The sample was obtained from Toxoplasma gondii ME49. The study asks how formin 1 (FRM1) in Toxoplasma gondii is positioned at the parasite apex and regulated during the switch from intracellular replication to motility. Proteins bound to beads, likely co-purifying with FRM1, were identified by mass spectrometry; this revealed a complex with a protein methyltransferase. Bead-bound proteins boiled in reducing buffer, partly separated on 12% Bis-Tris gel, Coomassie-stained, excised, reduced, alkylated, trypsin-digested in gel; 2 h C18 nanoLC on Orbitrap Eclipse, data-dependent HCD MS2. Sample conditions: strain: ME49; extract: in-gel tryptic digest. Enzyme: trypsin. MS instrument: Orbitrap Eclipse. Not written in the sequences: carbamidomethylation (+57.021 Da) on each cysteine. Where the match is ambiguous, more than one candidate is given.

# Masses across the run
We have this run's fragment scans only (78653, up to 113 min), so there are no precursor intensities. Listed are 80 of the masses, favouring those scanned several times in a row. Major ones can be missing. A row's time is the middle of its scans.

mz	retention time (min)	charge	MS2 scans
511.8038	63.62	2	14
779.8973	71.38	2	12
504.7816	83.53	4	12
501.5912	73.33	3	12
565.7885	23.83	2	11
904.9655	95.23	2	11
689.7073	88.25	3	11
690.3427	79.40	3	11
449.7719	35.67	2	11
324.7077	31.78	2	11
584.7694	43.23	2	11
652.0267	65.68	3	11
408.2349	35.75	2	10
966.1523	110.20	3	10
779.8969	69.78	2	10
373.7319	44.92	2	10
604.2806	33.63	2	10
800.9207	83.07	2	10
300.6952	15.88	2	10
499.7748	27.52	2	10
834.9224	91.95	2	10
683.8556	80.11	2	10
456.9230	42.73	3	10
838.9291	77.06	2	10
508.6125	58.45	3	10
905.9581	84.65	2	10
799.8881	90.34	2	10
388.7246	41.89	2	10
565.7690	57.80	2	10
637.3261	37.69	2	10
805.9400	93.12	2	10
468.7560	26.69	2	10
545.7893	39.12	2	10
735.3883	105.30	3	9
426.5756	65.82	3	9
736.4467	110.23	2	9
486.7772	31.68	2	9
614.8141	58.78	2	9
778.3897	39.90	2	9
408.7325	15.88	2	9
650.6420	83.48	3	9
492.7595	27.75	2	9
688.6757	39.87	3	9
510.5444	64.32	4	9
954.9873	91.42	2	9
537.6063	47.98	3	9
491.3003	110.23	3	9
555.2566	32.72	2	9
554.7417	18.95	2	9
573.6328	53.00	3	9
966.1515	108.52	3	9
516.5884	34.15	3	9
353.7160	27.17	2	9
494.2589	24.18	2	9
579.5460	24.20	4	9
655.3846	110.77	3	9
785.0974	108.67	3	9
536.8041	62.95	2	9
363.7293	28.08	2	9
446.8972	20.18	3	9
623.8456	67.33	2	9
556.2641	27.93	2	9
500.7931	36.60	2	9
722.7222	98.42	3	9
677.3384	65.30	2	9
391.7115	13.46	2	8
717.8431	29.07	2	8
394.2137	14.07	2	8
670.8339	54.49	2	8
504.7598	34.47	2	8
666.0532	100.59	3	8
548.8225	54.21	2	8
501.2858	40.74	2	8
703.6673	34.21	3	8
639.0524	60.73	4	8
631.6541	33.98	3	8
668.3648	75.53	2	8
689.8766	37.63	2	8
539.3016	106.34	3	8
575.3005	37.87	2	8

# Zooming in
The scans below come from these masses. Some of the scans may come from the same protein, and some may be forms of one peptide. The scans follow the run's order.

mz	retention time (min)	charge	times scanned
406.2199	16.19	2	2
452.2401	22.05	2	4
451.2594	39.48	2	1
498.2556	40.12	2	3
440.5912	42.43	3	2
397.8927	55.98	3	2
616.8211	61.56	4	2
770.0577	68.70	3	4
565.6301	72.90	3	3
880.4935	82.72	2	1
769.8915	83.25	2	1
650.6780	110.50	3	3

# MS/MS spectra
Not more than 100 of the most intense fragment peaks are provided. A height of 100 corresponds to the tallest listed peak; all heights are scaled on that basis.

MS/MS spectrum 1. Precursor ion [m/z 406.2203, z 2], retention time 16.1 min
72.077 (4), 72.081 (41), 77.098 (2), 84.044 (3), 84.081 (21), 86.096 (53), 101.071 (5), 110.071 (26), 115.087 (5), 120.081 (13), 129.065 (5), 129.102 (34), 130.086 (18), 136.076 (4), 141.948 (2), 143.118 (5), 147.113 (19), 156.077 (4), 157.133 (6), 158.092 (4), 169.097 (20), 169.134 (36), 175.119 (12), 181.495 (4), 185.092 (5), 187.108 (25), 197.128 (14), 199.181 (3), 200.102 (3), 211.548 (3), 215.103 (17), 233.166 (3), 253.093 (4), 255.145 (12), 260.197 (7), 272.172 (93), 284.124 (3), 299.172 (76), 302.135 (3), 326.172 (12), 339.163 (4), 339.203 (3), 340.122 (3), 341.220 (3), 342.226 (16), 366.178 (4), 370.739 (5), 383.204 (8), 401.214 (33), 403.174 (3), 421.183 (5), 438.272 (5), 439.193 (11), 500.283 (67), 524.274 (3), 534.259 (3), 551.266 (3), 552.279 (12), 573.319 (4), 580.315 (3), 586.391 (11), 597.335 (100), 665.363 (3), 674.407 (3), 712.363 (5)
Hits:
- VDPVEPR: secure
Protein: Heat shock protein 101, putative (TGME49_257990, S8GLC5)
Assignments: 175.119 = y1 +R; 272.172 = y2 +P; 401.214 = y3 +E; 500.283 = y4 +V; 597.335 = y5 +P; 299.172 = y5²⁺; 712.363 = y6 +D; 215.103 = b2 +VD; 158.092 = y1-NH3; 255.145 = y2-NH3; 383.204 = y3-H2O; 580.315 = y5-NH3; 187.108 = a2; 169.134 = int(PV-CO); 197.128 = int(PV); 326.172 = int(PVE); 72.081 = immonium V; 84.044 = immonium E-H2O

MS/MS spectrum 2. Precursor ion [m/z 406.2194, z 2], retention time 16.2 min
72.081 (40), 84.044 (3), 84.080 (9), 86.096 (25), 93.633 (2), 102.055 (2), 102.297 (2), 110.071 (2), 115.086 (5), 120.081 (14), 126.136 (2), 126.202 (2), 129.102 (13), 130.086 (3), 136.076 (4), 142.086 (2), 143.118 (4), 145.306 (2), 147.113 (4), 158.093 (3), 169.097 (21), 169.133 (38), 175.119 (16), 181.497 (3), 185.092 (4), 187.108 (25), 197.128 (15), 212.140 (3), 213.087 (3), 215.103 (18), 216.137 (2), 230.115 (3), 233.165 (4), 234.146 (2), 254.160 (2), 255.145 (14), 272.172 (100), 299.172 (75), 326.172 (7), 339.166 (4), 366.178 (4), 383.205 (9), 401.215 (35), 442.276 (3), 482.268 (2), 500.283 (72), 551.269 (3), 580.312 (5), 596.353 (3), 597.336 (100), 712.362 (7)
Same precursor as scan 1 and at about the same time. Shared peaks include that scan's b2, y1, y2, y3, y4, y5, y5²⁺ and y6.
Hits:
- VDPVEPR: secure
Protein: Heat shock protein 101, putative (TGME49_257990, S8GLC5)
Assignments: 175.119 = y1 +R; 272.172 = y2 +P; 401.215 = y3 +E; 500.283 = y4 +V; 597.336 = y5 +P; 299.172 = y5²⁺; 712.362 = y6 +D; 215.103 = b2 +VD; 158.093 = y1-NH3; 254.160 = y2-H2O; 255.145 = y2-NH3; 383.205 = y3-H2O; 482.268 = y4-H2O; 580.312 = y5-NH3; 187.108 = a2; 169.133 = int(PV-CO); 185.092 = int(DP-CO); 197.128 = int(PV); 213.087 = int(DP); 326.172 = int(PVE); 72.081 = immonium V; 84.044 = immonium E-H2O; 102.055 = immonium E

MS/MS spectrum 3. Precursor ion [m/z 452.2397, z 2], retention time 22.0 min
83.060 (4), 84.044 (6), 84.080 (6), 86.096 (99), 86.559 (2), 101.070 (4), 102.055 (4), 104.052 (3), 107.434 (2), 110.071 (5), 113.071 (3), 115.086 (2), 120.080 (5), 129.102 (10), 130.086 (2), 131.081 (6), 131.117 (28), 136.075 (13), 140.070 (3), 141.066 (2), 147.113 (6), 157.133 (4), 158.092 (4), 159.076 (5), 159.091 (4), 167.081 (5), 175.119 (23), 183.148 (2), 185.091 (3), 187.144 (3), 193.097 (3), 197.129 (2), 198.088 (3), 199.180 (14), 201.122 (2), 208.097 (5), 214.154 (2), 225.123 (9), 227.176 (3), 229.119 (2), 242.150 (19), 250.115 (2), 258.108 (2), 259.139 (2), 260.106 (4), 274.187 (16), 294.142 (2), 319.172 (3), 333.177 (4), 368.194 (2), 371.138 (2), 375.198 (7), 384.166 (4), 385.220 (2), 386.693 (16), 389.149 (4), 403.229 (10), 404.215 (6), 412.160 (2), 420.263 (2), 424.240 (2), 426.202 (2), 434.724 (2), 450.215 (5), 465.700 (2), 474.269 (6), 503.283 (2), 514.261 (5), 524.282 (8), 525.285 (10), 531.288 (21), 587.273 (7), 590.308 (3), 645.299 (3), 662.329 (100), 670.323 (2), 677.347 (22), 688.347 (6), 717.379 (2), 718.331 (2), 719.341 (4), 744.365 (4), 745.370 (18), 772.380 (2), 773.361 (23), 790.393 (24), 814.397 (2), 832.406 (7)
Hits:
- LQMQEVR: secure
Protein: Heat shock protein 101, putative (TGME49_257990, S8GLC5)
Assignments: 175.119 = y1 +R; 274.187 = y2 +V; 403.229 = y3 +E; 531.288 = y4 +Q; 662.329 = y5 +M; 790.393 = y6 +Q; 242.150 = b2 +LQ; 158.092 = y1-NH3; 385.220 = y3-H2O; 514.261 = y4-NH3; 645.299 = y5-NH3; 772.380 = y6-H2O; 773.361 = y6-NH3; 386.693 = y6-H2O²⁺; 225.123 = b2-NH3; 214.154 = a2; 201.122 = int(EV-CO); 229.119 = int(EV); 258.108 = int(QE); 260.106 = int(QM); 371.138 = int(MQE-H2O); 389.149 = int(MQE); 84.044 = immonium E-H2O; 86.096 = immonium L/I; 101.070 = immonium Q; 102.055 = immonium E; 104.052 = immonium M

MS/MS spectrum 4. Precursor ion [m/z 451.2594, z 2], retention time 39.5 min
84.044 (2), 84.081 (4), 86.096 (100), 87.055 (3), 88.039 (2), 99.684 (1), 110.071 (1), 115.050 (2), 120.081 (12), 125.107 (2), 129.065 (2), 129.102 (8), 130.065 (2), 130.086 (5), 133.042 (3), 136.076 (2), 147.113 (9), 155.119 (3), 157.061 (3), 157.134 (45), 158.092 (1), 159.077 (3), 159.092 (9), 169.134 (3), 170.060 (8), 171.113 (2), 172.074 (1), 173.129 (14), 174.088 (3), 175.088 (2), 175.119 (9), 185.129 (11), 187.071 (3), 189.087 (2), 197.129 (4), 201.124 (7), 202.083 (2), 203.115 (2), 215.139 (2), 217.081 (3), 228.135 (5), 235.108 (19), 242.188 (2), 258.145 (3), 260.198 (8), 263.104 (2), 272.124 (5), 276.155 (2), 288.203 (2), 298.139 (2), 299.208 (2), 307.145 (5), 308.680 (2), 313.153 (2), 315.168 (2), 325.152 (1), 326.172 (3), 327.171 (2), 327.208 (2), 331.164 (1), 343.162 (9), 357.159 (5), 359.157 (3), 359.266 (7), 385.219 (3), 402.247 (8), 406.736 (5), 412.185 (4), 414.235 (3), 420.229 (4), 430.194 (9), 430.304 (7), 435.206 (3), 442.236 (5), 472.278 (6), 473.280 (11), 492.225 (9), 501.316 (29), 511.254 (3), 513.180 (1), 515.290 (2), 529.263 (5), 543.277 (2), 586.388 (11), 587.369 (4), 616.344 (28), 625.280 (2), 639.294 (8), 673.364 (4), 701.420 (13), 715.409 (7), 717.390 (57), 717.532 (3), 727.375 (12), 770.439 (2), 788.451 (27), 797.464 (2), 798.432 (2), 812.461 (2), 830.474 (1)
Hits:
- ALTDVNLR: secure
Protein: Heat shock protein 101, putative (TGME49_257990, S8GLC5)
Assignments: 175.119 = y1 +R; 288.203 = y2 +L; 402.247 = y3 +N; 501.316 = y4 +V; 616.344 = y5 +D; 717.390 = y6 +T; 830.474 = y7 +L; 185.129 = b2 +AL; 158.092 = y1-NH3; 385.219 = y3-NH3; 812.461 = y7-H2O; 406.736 = y7-H2O²⁺; 157.134 = a2; 189.087 = int(TD-CO); 197.129 = int(LT-H2O); 215.139 = int(LT); 217.081 = int(TD); 228.135 = int(NL); 430.194 = int(TDVN); 86.096 = immonium L/I; 87.055 = immonium N; 88.039 = immonium D

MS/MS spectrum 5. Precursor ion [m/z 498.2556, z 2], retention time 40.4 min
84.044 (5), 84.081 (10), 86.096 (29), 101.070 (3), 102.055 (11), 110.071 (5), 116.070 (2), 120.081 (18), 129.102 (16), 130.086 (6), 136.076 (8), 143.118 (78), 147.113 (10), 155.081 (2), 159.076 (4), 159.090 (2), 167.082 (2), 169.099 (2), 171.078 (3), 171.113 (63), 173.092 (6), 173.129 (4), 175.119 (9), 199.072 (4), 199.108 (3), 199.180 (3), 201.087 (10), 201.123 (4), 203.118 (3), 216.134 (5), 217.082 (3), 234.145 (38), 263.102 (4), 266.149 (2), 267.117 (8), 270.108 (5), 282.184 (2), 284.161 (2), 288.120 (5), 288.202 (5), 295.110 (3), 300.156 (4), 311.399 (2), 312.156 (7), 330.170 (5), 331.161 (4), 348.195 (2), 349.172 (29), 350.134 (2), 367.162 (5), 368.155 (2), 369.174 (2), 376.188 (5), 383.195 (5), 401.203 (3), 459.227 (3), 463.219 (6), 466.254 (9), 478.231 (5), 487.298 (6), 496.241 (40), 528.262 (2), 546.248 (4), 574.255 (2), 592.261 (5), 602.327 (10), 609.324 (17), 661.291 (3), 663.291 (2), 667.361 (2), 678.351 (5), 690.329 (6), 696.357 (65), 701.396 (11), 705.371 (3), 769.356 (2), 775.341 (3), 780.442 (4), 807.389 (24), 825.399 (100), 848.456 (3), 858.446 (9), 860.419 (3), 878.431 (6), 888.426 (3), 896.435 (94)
Hits:
- VAESLFDSK: secure
Protein: Heat shock protein 101, putative (TGME49_257990, S8GLC5)
Assignments: 147.113 = y1 +K; 234.145 = y2 +S; 349.172 = y3 +D; 496.241 = y4 +F; 609.324 = y5 +L; 696.357 = y6 +S; 825.399 = y7 +E; 896.435 = y8 +A; 171.113 = b2 +VA; 300.156 = b3 +E; 129.102 = y1-H2O; 130.086 = y1-NH3; 216.134 = y2-H2O; 331.161 = y3-H2O; 478.231 = y4-H2O; 678.351 = y6-H2O; 807.389 = y7-H2O; 878.431 = y8-H2O; 369.174 = b4-H2O; 143.118 = a2; 173.092 = int(AE-CO); 173.129 = int(SL-CO); 199.072 = int(ES-H2O); 201.087 = int(AE); 201.123 = int(SL); 217.082 = int(ES); 263.102 = int(FD); 270.108 = int(AES-H2O); 288.120 = int(AES); 348.195 = int(SLF); 350.134 = int(FDS); 376.188 = int(LFD); 401.203 = int(AESL); 463.219 = int(SLFD); 84.044 = immonium E-H2O; 84.081 = immonium K-NH3; 86.096 = immonium L/I; 102.055 = immonium E; 120.081 = immonium F

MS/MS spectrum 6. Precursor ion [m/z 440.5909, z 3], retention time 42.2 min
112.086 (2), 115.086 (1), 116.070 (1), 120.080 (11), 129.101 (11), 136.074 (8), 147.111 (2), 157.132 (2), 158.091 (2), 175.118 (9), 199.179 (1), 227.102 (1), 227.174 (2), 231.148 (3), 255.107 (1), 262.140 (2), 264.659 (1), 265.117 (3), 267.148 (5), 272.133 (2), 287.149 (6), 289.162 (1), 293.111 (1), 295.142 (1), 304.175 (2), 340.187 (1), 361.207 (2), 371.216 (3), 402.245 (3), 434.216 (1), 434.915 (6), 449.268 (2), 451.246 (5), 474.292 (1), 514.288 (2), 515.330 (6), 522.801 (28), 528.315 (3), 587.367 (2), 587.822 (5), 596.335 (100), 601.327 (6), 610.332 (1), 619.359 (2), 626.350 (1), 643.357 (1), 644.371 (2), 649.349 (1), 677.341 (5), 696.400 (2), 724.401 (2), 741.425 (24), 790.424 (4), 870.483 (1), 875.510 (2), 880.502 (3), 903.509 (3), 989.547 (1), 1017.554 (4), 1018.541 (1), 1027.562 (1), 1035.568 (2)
Hits:
- KFFRPELLNR: secure
Protein: Heat shock protein 101, putative (TGME49_257990, S8GLC5)
Assignments: 175.118 = y1 +R; 289.162 = y2 +N; 402.245 = y3 +L; 515.330 = y4 +L; 644.371 = y5 +E; 741.425 = y6 +P; 371.216 = y6²⁺; 449.268 = y7²⁺ +R; 522.801 = y8²⁺ +F; 596.335 = y9²⁺ +F; 158.091 = y1-NH3; 272.133 = y2-NH3; 724.401 = y6-NH3; 880.502 = y7-NH3; 1027.562 = y8-NH3; 514.288 = y8-NH3²⁺; 587.822 = y9-NH3²⁺; 451.246 = b7-NH3²⁺; 434.915 = p-NH3³⁺; 199.179 = int(LL-CO); 227.102 = int(PE); 227.174 = int(LL); 267.148 = int(FF-CO); 295.142 = int(FF); 304.175 = int(FR); 340.187 = int(PEL); 112.086 = immonium R-NH3; 120.080 = immonium F

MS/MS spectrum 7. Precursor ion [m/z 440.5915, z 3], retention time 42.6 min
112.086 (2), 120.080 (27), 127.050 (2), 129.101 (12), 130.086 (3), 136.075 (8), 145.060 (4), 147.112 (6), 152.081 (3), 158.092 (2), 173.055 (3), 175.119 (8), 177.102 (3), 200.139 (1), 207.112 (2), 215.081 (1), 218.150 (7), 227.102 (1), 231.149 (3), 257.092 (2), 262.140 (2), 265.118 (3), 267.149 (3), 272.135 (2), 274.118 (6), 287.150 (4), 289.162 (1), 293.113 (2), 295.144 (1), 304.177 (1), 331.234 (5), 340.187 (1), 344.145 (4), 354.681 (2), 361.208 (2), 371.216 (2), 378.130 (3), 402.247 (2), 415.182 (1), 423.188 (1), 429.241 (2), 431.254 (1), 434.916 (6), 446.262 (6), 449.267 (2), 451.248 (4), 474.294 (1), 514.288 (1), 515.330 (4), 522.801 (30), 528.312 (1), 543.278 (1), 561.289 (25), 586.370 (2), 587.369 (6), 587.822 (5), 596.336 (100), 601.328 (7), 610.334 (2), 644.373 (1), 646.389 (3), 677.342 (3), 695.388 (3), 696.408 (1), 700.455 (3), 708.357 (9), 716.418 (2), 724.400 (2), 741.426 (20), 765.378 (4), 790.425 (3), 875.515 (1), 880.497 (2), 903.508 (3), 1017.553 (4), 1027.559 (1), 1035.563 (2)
The same precursor as scan 6 and at about the same time. Recurring here: that scan's y3, y4, y5, y6, y6²⁺, y7²⁺, y8²⁺ and y9²⁺.
Hits:
- KFFRPELLNR: secure
Protein: Heat shock protein 101, putative (TGME49_257990, S8GLC5)
Assignments: 175.119 = y1 +R; 289.162 = y2 +N; 402.247 = y3 +L; 515.330 = y4 +L; 644.373 = y5 +E; 741.426 = y6 +P; 371.216 = y6²⁺; 449.267 = y7²⁺ +R; 522.801 = y8²⁺ +F; 596.336 = y9²⁺ +F; 158.092 = y1-NH3; 272.135 = y2-NH3; 724.400 = y6-NH3; 880.497 = y7-NH3; 1027.559 = y8-NH3; 514.288 = y8-NH3²⁺; 587.822 = y9-NH3²⁺; 451.248 = b7-NH3²⁺; 434.916 = p-NH3³⁺; 227.102 = int(PE); 267.149 = int(FF-CO); 295.144 = int(FF); 304.177 = int(FR); 340.187 = int(PEL); 112.086 = immonium R-NH3; 120.080 = immonium F

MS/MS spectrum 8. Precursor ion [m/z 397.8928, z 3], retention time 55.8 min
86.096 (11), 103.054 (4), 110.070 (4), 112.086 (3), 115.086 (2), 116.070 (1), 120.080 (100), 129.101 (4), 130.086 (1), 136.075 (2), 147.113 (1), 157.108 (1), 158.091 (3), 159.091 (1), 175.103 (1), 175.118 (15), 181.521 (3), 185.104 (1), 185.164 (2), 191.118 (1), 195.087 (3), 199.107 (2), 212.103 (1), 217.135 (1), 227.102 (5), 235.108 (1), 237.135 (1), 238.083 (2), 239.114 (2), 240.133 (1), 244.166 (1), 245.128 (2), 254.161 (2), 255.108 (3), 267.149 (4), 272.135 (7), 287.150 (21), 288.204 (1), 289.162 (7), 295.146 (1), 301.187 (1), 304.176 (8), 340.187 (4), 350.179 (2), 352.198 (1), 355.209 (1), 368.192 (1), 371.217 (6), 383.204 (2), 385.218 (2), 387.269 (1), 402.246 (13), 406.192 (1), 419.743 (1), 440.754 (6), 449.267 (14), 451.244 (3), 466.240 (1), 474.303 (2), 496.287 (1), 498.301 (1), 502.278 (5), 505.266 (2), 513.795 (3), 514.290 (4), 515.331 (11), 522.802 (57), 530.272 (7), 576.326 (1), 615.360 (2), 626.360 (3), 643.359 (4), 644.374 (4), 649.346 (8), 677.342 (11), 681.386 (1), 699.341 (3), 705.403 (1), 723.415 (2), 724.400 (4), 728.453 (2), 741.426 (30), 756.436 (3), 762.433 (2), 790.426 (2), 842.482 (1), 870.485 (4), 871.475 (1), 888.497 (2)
Relative to scan 6, the neutral mass is about 128.09 Da lighter. Recurring here: scan 6's y2, y3, y4, y5, y6, y6²⁺, y7²⁺ and y8²⁺.
Hits:
- FFRPELLNR: secure
Protein: Heat shock protein 101, putative (TGME49_257990, S8GLC5)
Assignments: 175.118 = y1 +R; 289.162 = y2 +N; 402.246 = y3 +L; 515.331 = y4 +L; 644.374 = y5 +E; 741.426 = y6 +P; 371.217 = y6²⁺; 449.267 = y7²⁺ +R; 522.802 = y8²⁺ +F; 295.146 = b2 +FF; 451.244 = b3 +R; 677.342 = b5 +PE; 790.426 = b6 +L; 157.108 = y1-H2O; 158.091 = y1-NH3; 272.135 = y2-NH3; 385.218 = y3-NH3; 498.301 = y4-NH3; 626.360 = y5-H2O; 723.415 = y6-H2O; 724.400 = y6-NH3; 440.754 = y7-NH3²⁺; 513.795 = y8-H2O²⁺; 514.290 = y8-NH3²⁺; 267.149 = a2; 649.346 = a5; 762.433 = a6; 199.107 = int(PE-CO); 227.102 = int(PE); 254.161 = int(RP); 304.176 = int(FR); 340.187 = int(PEL); 383.204 = int(RPE); 496.287 = int(RPEL); 530.272 = int(FRPE); 86.096 = immonium L/I; 112.086 = immonium R-NH3; 120.080 = immonium F

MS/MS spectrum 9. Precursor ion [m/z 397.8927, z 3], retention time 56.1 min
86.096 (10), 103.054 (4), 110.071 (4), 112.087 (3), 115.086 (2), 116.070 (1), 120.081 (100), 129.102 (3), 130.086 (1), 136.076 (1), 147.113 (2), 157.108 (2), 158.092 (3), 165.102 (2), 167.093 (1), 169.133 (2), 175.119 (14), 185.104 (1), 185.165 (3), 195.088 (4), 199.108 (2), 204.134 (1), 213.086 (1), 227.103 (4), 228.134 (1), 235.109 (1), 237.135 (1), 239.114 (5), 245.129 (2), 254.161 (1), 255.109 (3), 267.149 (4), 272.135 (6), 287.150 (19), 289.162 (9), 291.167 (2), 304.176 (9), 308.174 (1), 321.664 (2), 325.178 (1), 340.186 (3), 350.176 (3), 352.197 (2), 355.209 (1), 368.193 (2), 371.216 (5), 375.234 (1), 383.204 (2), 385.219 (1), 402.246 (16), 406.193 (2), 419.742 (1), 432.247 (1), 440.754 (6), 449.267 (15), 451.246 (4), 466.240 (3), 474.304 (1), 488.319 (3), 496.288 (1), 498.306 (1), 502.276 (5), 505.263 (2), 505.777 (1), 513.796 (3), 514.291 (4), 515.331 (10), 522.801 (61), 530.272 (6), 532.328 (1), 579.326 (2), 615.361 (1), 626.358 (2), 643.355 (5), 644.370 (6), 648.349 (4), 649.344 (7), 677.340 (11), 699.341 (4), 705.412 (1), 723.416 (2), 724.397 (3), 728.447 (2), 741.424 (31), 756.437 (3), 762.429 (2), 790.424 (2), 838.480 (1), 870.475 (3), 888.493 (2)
The same precursor as scan 8 and at about the same time. The peaks in common include scan 8's y2, y3, y4, y5, y6, y6²⁺, y7²⁺ and y8²⁺.
Hits:
- FFRPELLNR: secure
Protein: Heat shock protein 101, putative (TGME49_257990, S8GLC5)
Assignments: 175.119 = y1 +R; 289.162 = y2 +N; 402.246 = y3 +L; 515.331 = y4 +L; 644.370 = y5 +E; 741.424 = y6 +P; 371.216 = y6²⁺; 449.267 = y7²⁺ +R; 522.801 = y8²⁺ +F; 451.246 = b3 +FFR; 677.340 = b5 +PE; 790.424 = b6 +L; 157.108 = y1-H2O; 158.092 = y1-NH3; 272.135 = y2-NH3; 385.219 = y3-NH3; 498.306 = y4-NH3; 626.358 = y5-H2O; 723.416 = y6-H2O; 724.397 = y6-NH3; 440.754 = y7-NH3²⁺; 513.796 = y8-H2O²⁺; 514.291 = y8-NH3²⁺; 267.149 = a2; 649.344 = a5; 762.429 = a6; 199.108 = int(PE-CO); 227.103 = int(PE); 228.134 = int(LN); 254.161 = int(RP); 304.176 = int(FR); 340.186 = int(PEL); 383.204 = int(RPE); 496.288 = int(RPEL); 530.272 = int(FRPE); 86.096 = immonium L/I; 112.087 = immonium R-NH3; 120.081 = immonium F

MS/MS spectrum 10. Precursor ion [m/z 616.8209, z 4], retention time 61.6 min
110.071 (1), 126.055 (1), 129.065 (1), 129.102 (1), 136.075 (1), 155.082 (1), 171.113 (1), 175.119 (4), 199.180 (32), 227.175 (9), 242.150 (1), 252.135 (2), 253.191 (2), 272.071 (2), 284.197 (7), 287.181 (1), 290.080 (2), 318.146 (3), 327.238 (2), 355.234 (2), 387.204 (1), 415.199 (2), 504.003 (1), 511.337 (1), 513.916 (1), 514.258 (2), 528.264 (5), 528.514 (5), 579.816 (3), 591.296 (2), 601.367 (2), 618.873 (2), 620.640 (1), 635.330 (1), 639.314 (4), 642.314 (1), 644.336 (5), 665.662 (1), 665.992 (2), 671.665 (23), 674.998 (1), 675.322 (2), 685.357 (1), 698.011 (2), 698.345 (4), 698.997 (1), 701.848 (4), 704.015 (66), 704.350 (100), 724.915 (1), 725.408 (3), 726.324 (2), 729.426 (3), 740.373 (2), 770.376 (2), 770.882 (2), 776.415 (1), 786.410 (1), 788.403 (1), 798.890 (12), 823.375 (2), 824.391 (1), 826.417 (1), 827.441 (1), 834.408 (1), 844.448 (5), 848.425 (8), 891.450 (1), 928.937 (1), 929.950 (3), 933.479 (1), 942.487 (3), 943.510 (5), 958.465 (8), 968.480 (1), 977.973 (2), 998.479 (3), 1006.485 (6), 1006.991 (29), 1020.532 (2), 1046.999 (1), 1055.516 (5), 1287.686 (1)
Hits:
- LIGAPPGYVGHDEGGQLTEEIRR: secure
Protein: Heat shock protein 101, putative (TGME49_257990, S8GLC5)
Assignments: 175.119 = y1 +R; 287.181 = y4²⁺ +EIR; 579.816 = y10²⁺; 644.336 = y11²⁺ +E; 701.848 = y12²⁺ +D; 770.376 = y13²⁺ +H; 513.916 = y13³⁺; 798.890 = y14²⁺ +G; 848.425 = y15²⁺ +V; 929.950 = y16²⁺ +Y; 958.465 = y17²⁺ +G; 639.314 = y17³⁺; 1006.991 = y18²⁺ +P; 671.665 = y18³⁺; 1055.516 = y19²⁺ +P; 704.015 = y19³⁺; 227.175 = b2 +LI; 284.197 = b3 +G; 355.234 = b4 +A; 685.357 = y5-NH3; 786.410 = y6-NH3; 635.330 = y11-H2O²⁺; 998.479 = y18-NH3²⁺; 1046.999 = y19-NH3²⁺; 199.180 = a2; 327.238 = a4; 129.065 = int(GA); 155.082 = int(PG); 171.113 = int(IG); 242.150 = int(QL); 252.135 = int(PPG); 318.146 = int(PGY); 415.199 = int(PPGY); 110.071 = immonium H; 136.075 = immonium Y; 704.350 = y19³⁺ isotope; 770.882 = y13²⁺ isotope

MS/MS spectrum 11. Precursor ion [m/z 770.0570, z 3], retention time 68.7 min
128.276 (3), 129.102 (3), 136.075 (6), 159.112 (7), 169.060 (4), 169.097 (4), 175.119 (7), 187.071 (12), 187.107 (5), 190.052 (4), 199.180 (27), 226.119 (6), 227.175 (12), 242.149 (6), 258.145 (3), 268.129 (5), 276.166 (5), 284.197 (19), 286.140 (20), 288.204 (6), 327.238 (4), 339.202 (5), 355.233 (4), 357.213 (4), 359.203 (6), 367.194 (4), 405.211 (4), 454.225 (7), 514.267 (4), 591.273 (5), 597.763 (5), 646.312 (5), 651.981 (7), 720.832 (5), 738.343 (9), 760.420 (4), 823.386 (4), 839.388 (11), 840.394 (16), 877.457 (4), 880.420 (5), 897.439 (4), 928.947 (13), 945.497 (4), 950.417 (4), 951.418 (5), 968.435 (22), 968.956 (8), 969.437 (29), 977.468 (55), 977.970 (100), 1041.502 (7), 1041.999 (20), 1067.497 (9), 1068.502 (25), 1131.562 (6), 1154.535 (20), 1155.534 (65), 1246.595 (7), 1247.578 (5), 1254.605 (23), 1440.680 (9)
Against scan 10, the neutral mass is about 156.11 Da lighter. Recurring here: scan 10's b2, b3, b4 and y1. Shifted by that mass, divided by the ion's charge: scan 10's y14²⁺ to 720.832 (y13²⁺ here), y17²⁺ to 880.420 (y16²⁺ here), y18²⁺ to 928.947 (y17²⁺ here), y19²⁺ to 977.468 (y18²⁺ here).
Hits:
- LIGAPPGYVGHDEGGQLTEEIR: secure
Protein: Heat shock protein 101, putative (TGME49_257990, S8GLC5)
Assignments: 175.119 = y1 +R; 288.204 = y2 +I; 760.420 = y6; 945.497 = y8 +GQ; 1131.562 = y10 +EG; 1246.595 = y11 +D; 1440.680 = y13 +GH; 720.832 = y13²⁺; 880.420 = y16²⁺ +GYV; 928.947 = y17²⁺ +P; 977.468 = y18²⁺ +P; 1041.502 = y20²⁺ +GA; 227.175 = b2 +LI; 284.197 = b3 +G; 355.233 = b4 +A; 968.956 = y18-NH3²⁺; 199.180 = a2; 327.238 = a4; 226.119 = int(GAP); 242.149 = int(IGA); 339.202 = int(IGAP); 514.267 = int(PPGYV); 136.075 = immonium Y; 977.970 = y18²⁺ isotope
Another precursor seems to contribute: EGVVSVETFADETR [z=2] - 187.071 = b2; 276.166 = y2; 286.140 = b3; 405.211 = y3; 591.273 = y5; 738.343 = y6; 839.388 = y7; 968.435 = y8; 1067.497 = y9; 1154.535 = y10

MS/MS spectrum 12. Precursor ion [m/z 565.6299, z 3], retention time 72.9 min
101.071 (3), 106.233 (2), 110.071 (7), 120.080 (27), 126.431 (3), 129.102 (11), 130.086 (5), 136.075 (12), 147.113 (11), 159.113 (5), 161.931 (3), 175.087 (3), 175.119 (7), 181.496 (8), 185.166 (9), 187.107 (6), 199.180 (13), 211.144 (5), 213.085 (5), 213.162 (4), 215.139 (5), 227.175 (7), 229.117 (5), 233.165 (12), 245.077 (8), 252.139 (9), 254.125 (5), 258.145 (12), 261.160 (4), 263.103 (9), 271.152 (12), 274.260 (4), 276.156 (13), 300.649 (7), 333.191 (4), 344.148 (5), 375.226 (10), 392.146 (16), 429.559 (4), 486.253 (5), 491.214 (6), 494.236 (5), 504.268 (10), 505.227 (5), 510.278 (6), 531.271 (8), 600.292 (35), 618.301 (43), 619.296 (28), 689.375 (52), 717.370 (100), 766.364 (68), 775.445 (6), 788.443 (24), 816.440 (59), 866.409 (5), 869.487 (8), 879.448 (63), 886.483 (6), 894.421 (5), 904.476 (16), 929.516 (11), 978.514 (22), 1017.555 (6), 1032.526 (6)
Hits:
- RNPYSVVLFDEVEK: secure
Protein: Heat shock protein 101, putative (TGME49_257990, S8GLC5)
Assignments: 147.113 = y1 +K; 276.156 = y2 +E; 375.226 = y3 +V; 504.268 = y4 +E; 619.296 = y5 +D; 766.364 = y6 +F; 879.448 = y7 +L; 978.514 = y8 +V; 271.152 = b2 +RN; 531.271 = b4 +PY; 618.301 = b5 +S; 717.370 = b6 +V; 816.440 = b7 +V; 929.516 = b8 +L; 129.102 = y1-H2O; 130.086 = y1-NH3; 258.145 = y2-H2O; 486.253 = y4-H2O; 254.125 = b2-NH3; 600.292 = b5-H2O; 300.649 = b5-H2O²⁺; 689.375 = a6; 788.443 = a7; 159.113 = int(SV-CO); 185.166 = int(VL-CO); 187.107 = int(SV); 213.162 = int(VL); 229.117 = int(EV); 233.165 = int(LF-CO); 245.077 = int(DE); 261.160 = int(LF); 263.103 = int(FD); 344.148 = int(DEV); 392.146 = int(FDE); 491.214 = int(FDEV); 505.227 = int(LFDE); 120.080 = immonium F; 136.075 = immonium Y

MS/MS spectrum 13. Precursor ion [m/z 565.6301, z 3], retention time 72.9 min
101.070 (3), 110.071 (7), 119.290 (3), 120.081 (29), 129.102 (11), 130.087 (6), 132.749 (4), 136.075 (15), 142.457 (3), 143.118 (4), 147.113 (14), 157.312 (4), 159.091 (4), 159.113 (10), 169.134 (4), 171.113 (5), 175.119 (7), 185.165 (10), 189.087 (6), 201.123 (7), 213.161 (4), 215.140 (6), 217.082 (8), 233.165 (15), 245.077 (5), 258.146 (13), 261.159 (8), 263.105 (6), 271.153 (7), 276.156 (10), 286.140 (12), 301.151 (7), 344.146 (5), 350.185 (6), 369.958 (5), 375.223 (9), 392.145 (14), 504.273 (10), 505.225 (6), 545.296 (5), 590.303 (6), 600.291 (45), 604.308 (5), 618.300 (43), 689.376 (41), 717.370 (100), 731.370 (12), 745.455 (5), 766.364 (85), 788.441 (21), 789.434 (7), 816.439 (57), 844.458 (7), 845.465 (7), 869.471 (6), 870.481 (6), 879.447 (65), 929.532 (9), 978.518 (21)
Same precursor as scan 12 and at about the same time. Shared peaks include that scan's b7, y1, y2, y3, y4, y6, y7 and y8.
Hits:
- RNPYSVVLFDEVEK: secure
Protein: Heat shock protein 101, putative (TGME49_257990, S8GLC5)
Assignments: 147.113 = y1 +K; 276.156 = y2 +E; 375.223 = y3 +V; 504.273 = y4 +E; 766.364 = y6 +FD; 879.447 = y7 +L; 978.518 = y8 +V; 271.153 = b2 +RN; 618.300 = b5 +PYS; 717.370 = b6 +V; 816.439 = b7 +V; 129.102 = y1-H2O; 130.087 = y1-NH3; 258.146 = y2-H2O; 600.291 = b5-H2O; 350.185 = b6-H2O²⁺; 590.303 = a5; 689.376 = a6; 788.441 = a7; 185.165 = int(VL-CO); 213.161 = int(VL); 217.082 = int(DE-CO); 233.165 = int(LF-CO); 245.077 = int(DE); 261.159 = int(LF); 263.105 = int(FD); 344.146 = int(DEV); 392.145 = int(FDE); 120.081 = immonium F; 136.075 = immonium Y

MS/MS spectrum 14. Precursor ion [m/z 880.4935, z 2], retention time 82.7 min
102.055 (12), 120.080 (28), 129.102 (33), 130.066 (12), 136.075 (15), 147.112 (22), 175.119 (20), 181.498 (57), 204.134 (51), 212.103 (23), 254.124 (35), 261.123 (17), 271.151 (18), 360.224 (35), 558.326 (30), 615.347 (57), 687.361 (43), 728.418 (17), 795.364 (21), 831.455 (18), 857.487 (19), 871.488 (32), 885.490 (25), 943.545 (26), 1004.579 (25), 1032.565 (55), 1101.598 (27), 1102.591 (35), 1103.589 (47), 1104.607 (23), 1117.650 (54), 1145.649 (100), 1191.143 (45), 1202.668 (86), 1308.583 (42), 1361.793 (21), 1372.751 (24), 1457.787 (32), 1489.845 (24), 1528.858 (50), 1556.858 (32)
Hits:
- NRPIGSFLFLGPTGVGK: secure
Protein: Heat shock protein 101, putative (TGME49_257990, S8GLC5)
Assignments: 147.112 = y1 +K; 204.134 = y2 +G; 360.224 = y4 +GV; 558.326 = y6 +PT; 615.347 = y7 +G; 728.418 = y8 +L; 1489.845 = y15; 271.151 = b2 +NR; 885.490 = b8; 1032.565 = b9 +F; 1145.649 = b10 +L; 1202.668 = b11 +G; 1457.787 = b14 +PTG; 1556.858 = b15 +V; 129.102 = y1-H2O; 857.487 = y9-H2O; 1117.650 = y11-H2O; 254.124 = b2-NH3; 1528.858 = a15; 871.488 = p-H2O²⁺; 120.080 = immonium F

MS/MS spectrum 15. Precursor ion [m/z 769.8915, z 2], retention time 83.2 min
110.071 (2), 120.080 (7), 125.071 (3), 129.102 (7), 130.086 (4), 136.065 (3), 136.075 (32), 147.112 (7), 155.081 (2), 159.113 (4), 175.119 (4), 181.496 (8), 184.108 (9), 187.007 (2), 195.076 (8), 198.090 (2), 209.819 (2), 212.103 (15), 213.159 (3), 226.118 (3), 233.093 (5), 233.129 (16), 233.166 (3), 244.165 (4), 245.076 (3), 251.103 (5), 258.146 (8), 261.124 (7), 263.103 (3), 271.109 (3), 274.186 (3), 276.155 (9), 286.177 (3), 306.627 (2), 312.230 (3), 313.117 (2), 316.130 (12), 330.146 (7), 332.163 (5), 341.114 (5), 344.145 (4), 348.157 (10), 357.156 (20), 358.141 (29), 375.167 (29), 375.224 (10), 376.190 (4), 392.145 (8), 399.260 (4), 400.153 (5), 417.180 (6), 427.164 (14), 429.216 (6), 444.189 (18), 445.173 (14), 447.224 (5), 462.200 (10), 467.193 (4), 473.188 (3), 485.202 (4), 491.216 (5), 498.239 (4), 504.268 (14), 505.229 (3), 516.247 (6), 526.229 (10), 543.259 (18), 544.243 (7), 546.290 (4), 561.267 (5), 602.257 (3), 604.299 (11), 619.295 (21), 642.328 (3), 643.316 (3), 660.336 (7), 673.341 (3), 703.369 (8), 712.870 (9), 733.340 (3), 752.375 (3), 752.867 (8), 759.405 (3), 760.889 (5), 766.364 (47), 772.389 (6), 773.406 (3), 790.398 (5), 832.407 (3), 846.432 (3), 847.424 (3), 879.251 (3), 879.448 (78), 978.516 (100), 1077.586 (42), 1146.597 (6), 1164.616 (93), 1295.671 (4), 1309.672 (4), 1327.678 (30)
Against scan 12, this peptide measures about 156.10 Da lighter. Recurring here: that scan's y1, y2, y3, y4, y5, y6, y7 and y8. Moved by the same mass: that scan's b4 to 375.167 (b3 here), b5 to 462.200 (b4 here), b6 to 561.267 (b5 here), b7 to 660.336 (b6 here).
Hits:
- NPYSVVLFDEVEK: secure
Protein: Heat shock protein 101, putative (TGME49_257990, S8GLC5)
Assignments: 147.112 = y1 +K; 276.155 = y2 +E; 375.224 = y3 +V; 504.268 = y4 +E; 619.295 = y5 +D; 766.364 = y6 +F; 879.448 = y7 +L; 978.516 = y8 +V; 1077.586 = y9 +V; 1164.616 = y10 +S; 1327.678 = y11 +Y; 712.870 = y12²⁺ +P; 212.103 = b2 +NP; 375.167 = b3 +Y; 462.200 = b4 +S; 561.267 = b5 +V; 660.336 = b6 +V; 129.102 = y1-H2O; 130.086 = y1-NH3; 258.146 = y2-H2O; 1146.597 = y10-H2O; 1309.672 = y11-H2O; 195.076 = b2-NH3; 357.156 = b3-H2O; 358.141 = b3-NH3; 444.189 = b4-H2O; 445.173 = b4-NH3; 543.259 = b5-H2O; 544.243 = b5-NH3; 642.328 = b6-H2O; 184.108 = a2; 760.889 = p-H2O²⁺; 213.159 = int(VL); 233.093 = int(YS-H2O); 233.129 = int(PY-CO); 245.076 = int(DE); 251.103 = int(YS); 261.124 = int(PY); 263.103 = int(FD); 286.177 = int(SVV); 312.230 = int(VVL); 330.146 = int(PYS-H2O); 344.145 = int(DEV); 348.157 = int(PYS); 376.190 = int(LFD); 392.145 = int(FDE); 399.260 = int(SVVL); 447.224 = int(PYSV); 473.188 = int(DEVE); 491.216 = int(FDEV); 505.229 = int(LFDE); 546.290 = int(PYSVV); 120.080 = immonium F; 136.075 = immonium Y

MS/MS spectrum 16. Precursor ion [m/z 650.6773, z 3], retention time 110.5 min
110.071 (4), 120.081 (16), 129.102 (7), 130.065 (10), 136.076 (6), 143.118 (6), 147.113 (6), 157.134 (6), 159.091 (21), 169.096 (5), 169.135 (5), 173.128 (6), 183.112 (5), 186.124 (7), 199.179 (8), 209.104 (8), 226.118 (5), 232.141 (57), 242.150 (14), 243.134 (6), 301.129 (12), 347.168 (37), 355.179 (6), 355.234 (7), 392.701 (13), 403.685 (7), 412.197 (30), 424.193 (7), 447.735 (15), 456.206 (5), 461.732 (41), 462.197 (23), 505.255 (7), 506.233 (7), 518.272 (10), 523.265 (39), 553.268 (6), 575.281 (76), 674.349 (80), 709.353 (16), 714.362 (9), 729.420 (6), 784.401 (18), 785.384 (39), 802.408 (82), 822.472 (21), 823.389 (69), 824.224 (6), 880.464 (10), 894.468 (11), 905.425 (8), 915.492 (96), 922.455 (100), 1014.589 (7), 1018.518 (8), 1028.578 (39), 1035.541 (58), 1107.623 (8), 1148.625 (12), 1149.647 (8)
Hits:
- AHSQVWNVLLQVLDDGR: secure
Protein: Heat shock protein 101, putative (TGME49_257990, S8GLC5)
Assignments: 232.141 = y2 +GR; 347.168 = y3 +D; 462.197 = y4 +D; 575.281 = y5 +L; 674.349 = y6 +V; 802.408 = y7 +Q; 915.492 = y8 +L; 1028.578 = y9 +L; 209.104 = b2 +AH; 424.193 = b4 +SQ; 523.265 = b5 +V; 355.179 = b6²⁺ +W; 823.389 = b7 +N; 412.197 = b7²⁺; 922.455 = b8 +V; 461.732 = b8²⁺; 1035.541 = b9 +L; 518.272 = b9²⁺; 1148.625 = b10 +L; 784.401 = y7-H2O; 785.384 = y7-NH3; 392.701 = y7-H2O²⁺; 505.255 = b5-H2O; 506.233 = b5-NH3; 403.685 = b7-NH3²⁺; 905.425 = b8-NH3; 1018.518 = b9-NH3; 894.468 = a8; 242.150 = int(LQ); 301.129 = int(WN); 355.234 = int(LLQ); 110.071 = immonium H; 159.091 = immonium W

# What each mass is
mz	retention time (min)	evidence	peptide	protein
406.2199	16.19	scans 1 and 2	VDPVEPR	Heat shock protein 101, putative (S8GLC5)
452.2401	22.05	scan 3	LQMQEVR	Heat shock protein 101, putative (S8GLC5)
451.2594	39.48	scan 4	ALTDVNLR	Heat shock protein 101, putative (S8GLC5)
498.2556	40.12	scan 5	VAESLFDSK	Heat shock protein 101, putative (S8GLC5)
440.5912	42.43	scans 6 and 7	KFFRPELLNR	Heat shock protein 101, putative (S8GLC5)
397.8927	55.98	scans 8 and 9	FFRPELLNR	Heat shock protein 101, putative (S8GLC5)
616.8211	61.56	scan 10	LIGAPPGYVGHDEGGQLTEEIRR	Heat shock protein 101, putative (S8GLC5)
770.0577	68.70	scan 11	LIGAPPGYVGHDEGGQLTEEIR	Heat shock protein 101, putative (S8GLC5)
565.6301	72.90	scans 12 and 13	RNPYSVVLFDEVEK	Heat shock protein 101, putative (S8GLC5)
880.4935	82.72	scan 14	NRPIGSFLFLGPTGVGK	Heat shock protein 101, putative (S8GLC5)
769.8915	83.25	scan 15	NPYSVVLFDEVEK	Heat shock protein 101, putative (S8GLC5)
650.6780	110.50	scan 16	AHSQVWNVLLQVLDDGR	Heat shock protein 101, putative (S8GLC5)

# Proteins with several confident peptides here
- Scans 1, 2, 3, 4, 5, 6, 7, 8, 9, 10, 11, 12, 13, 14, 15 and 16: 12 peptides of Heat shock protein 101, putative (TGME49_257990, S8GLC5). These scans cover residues 597-613, 620-628, 648-700, 734-740, 756-765, 774-781 and 786-792 of its 927 residues.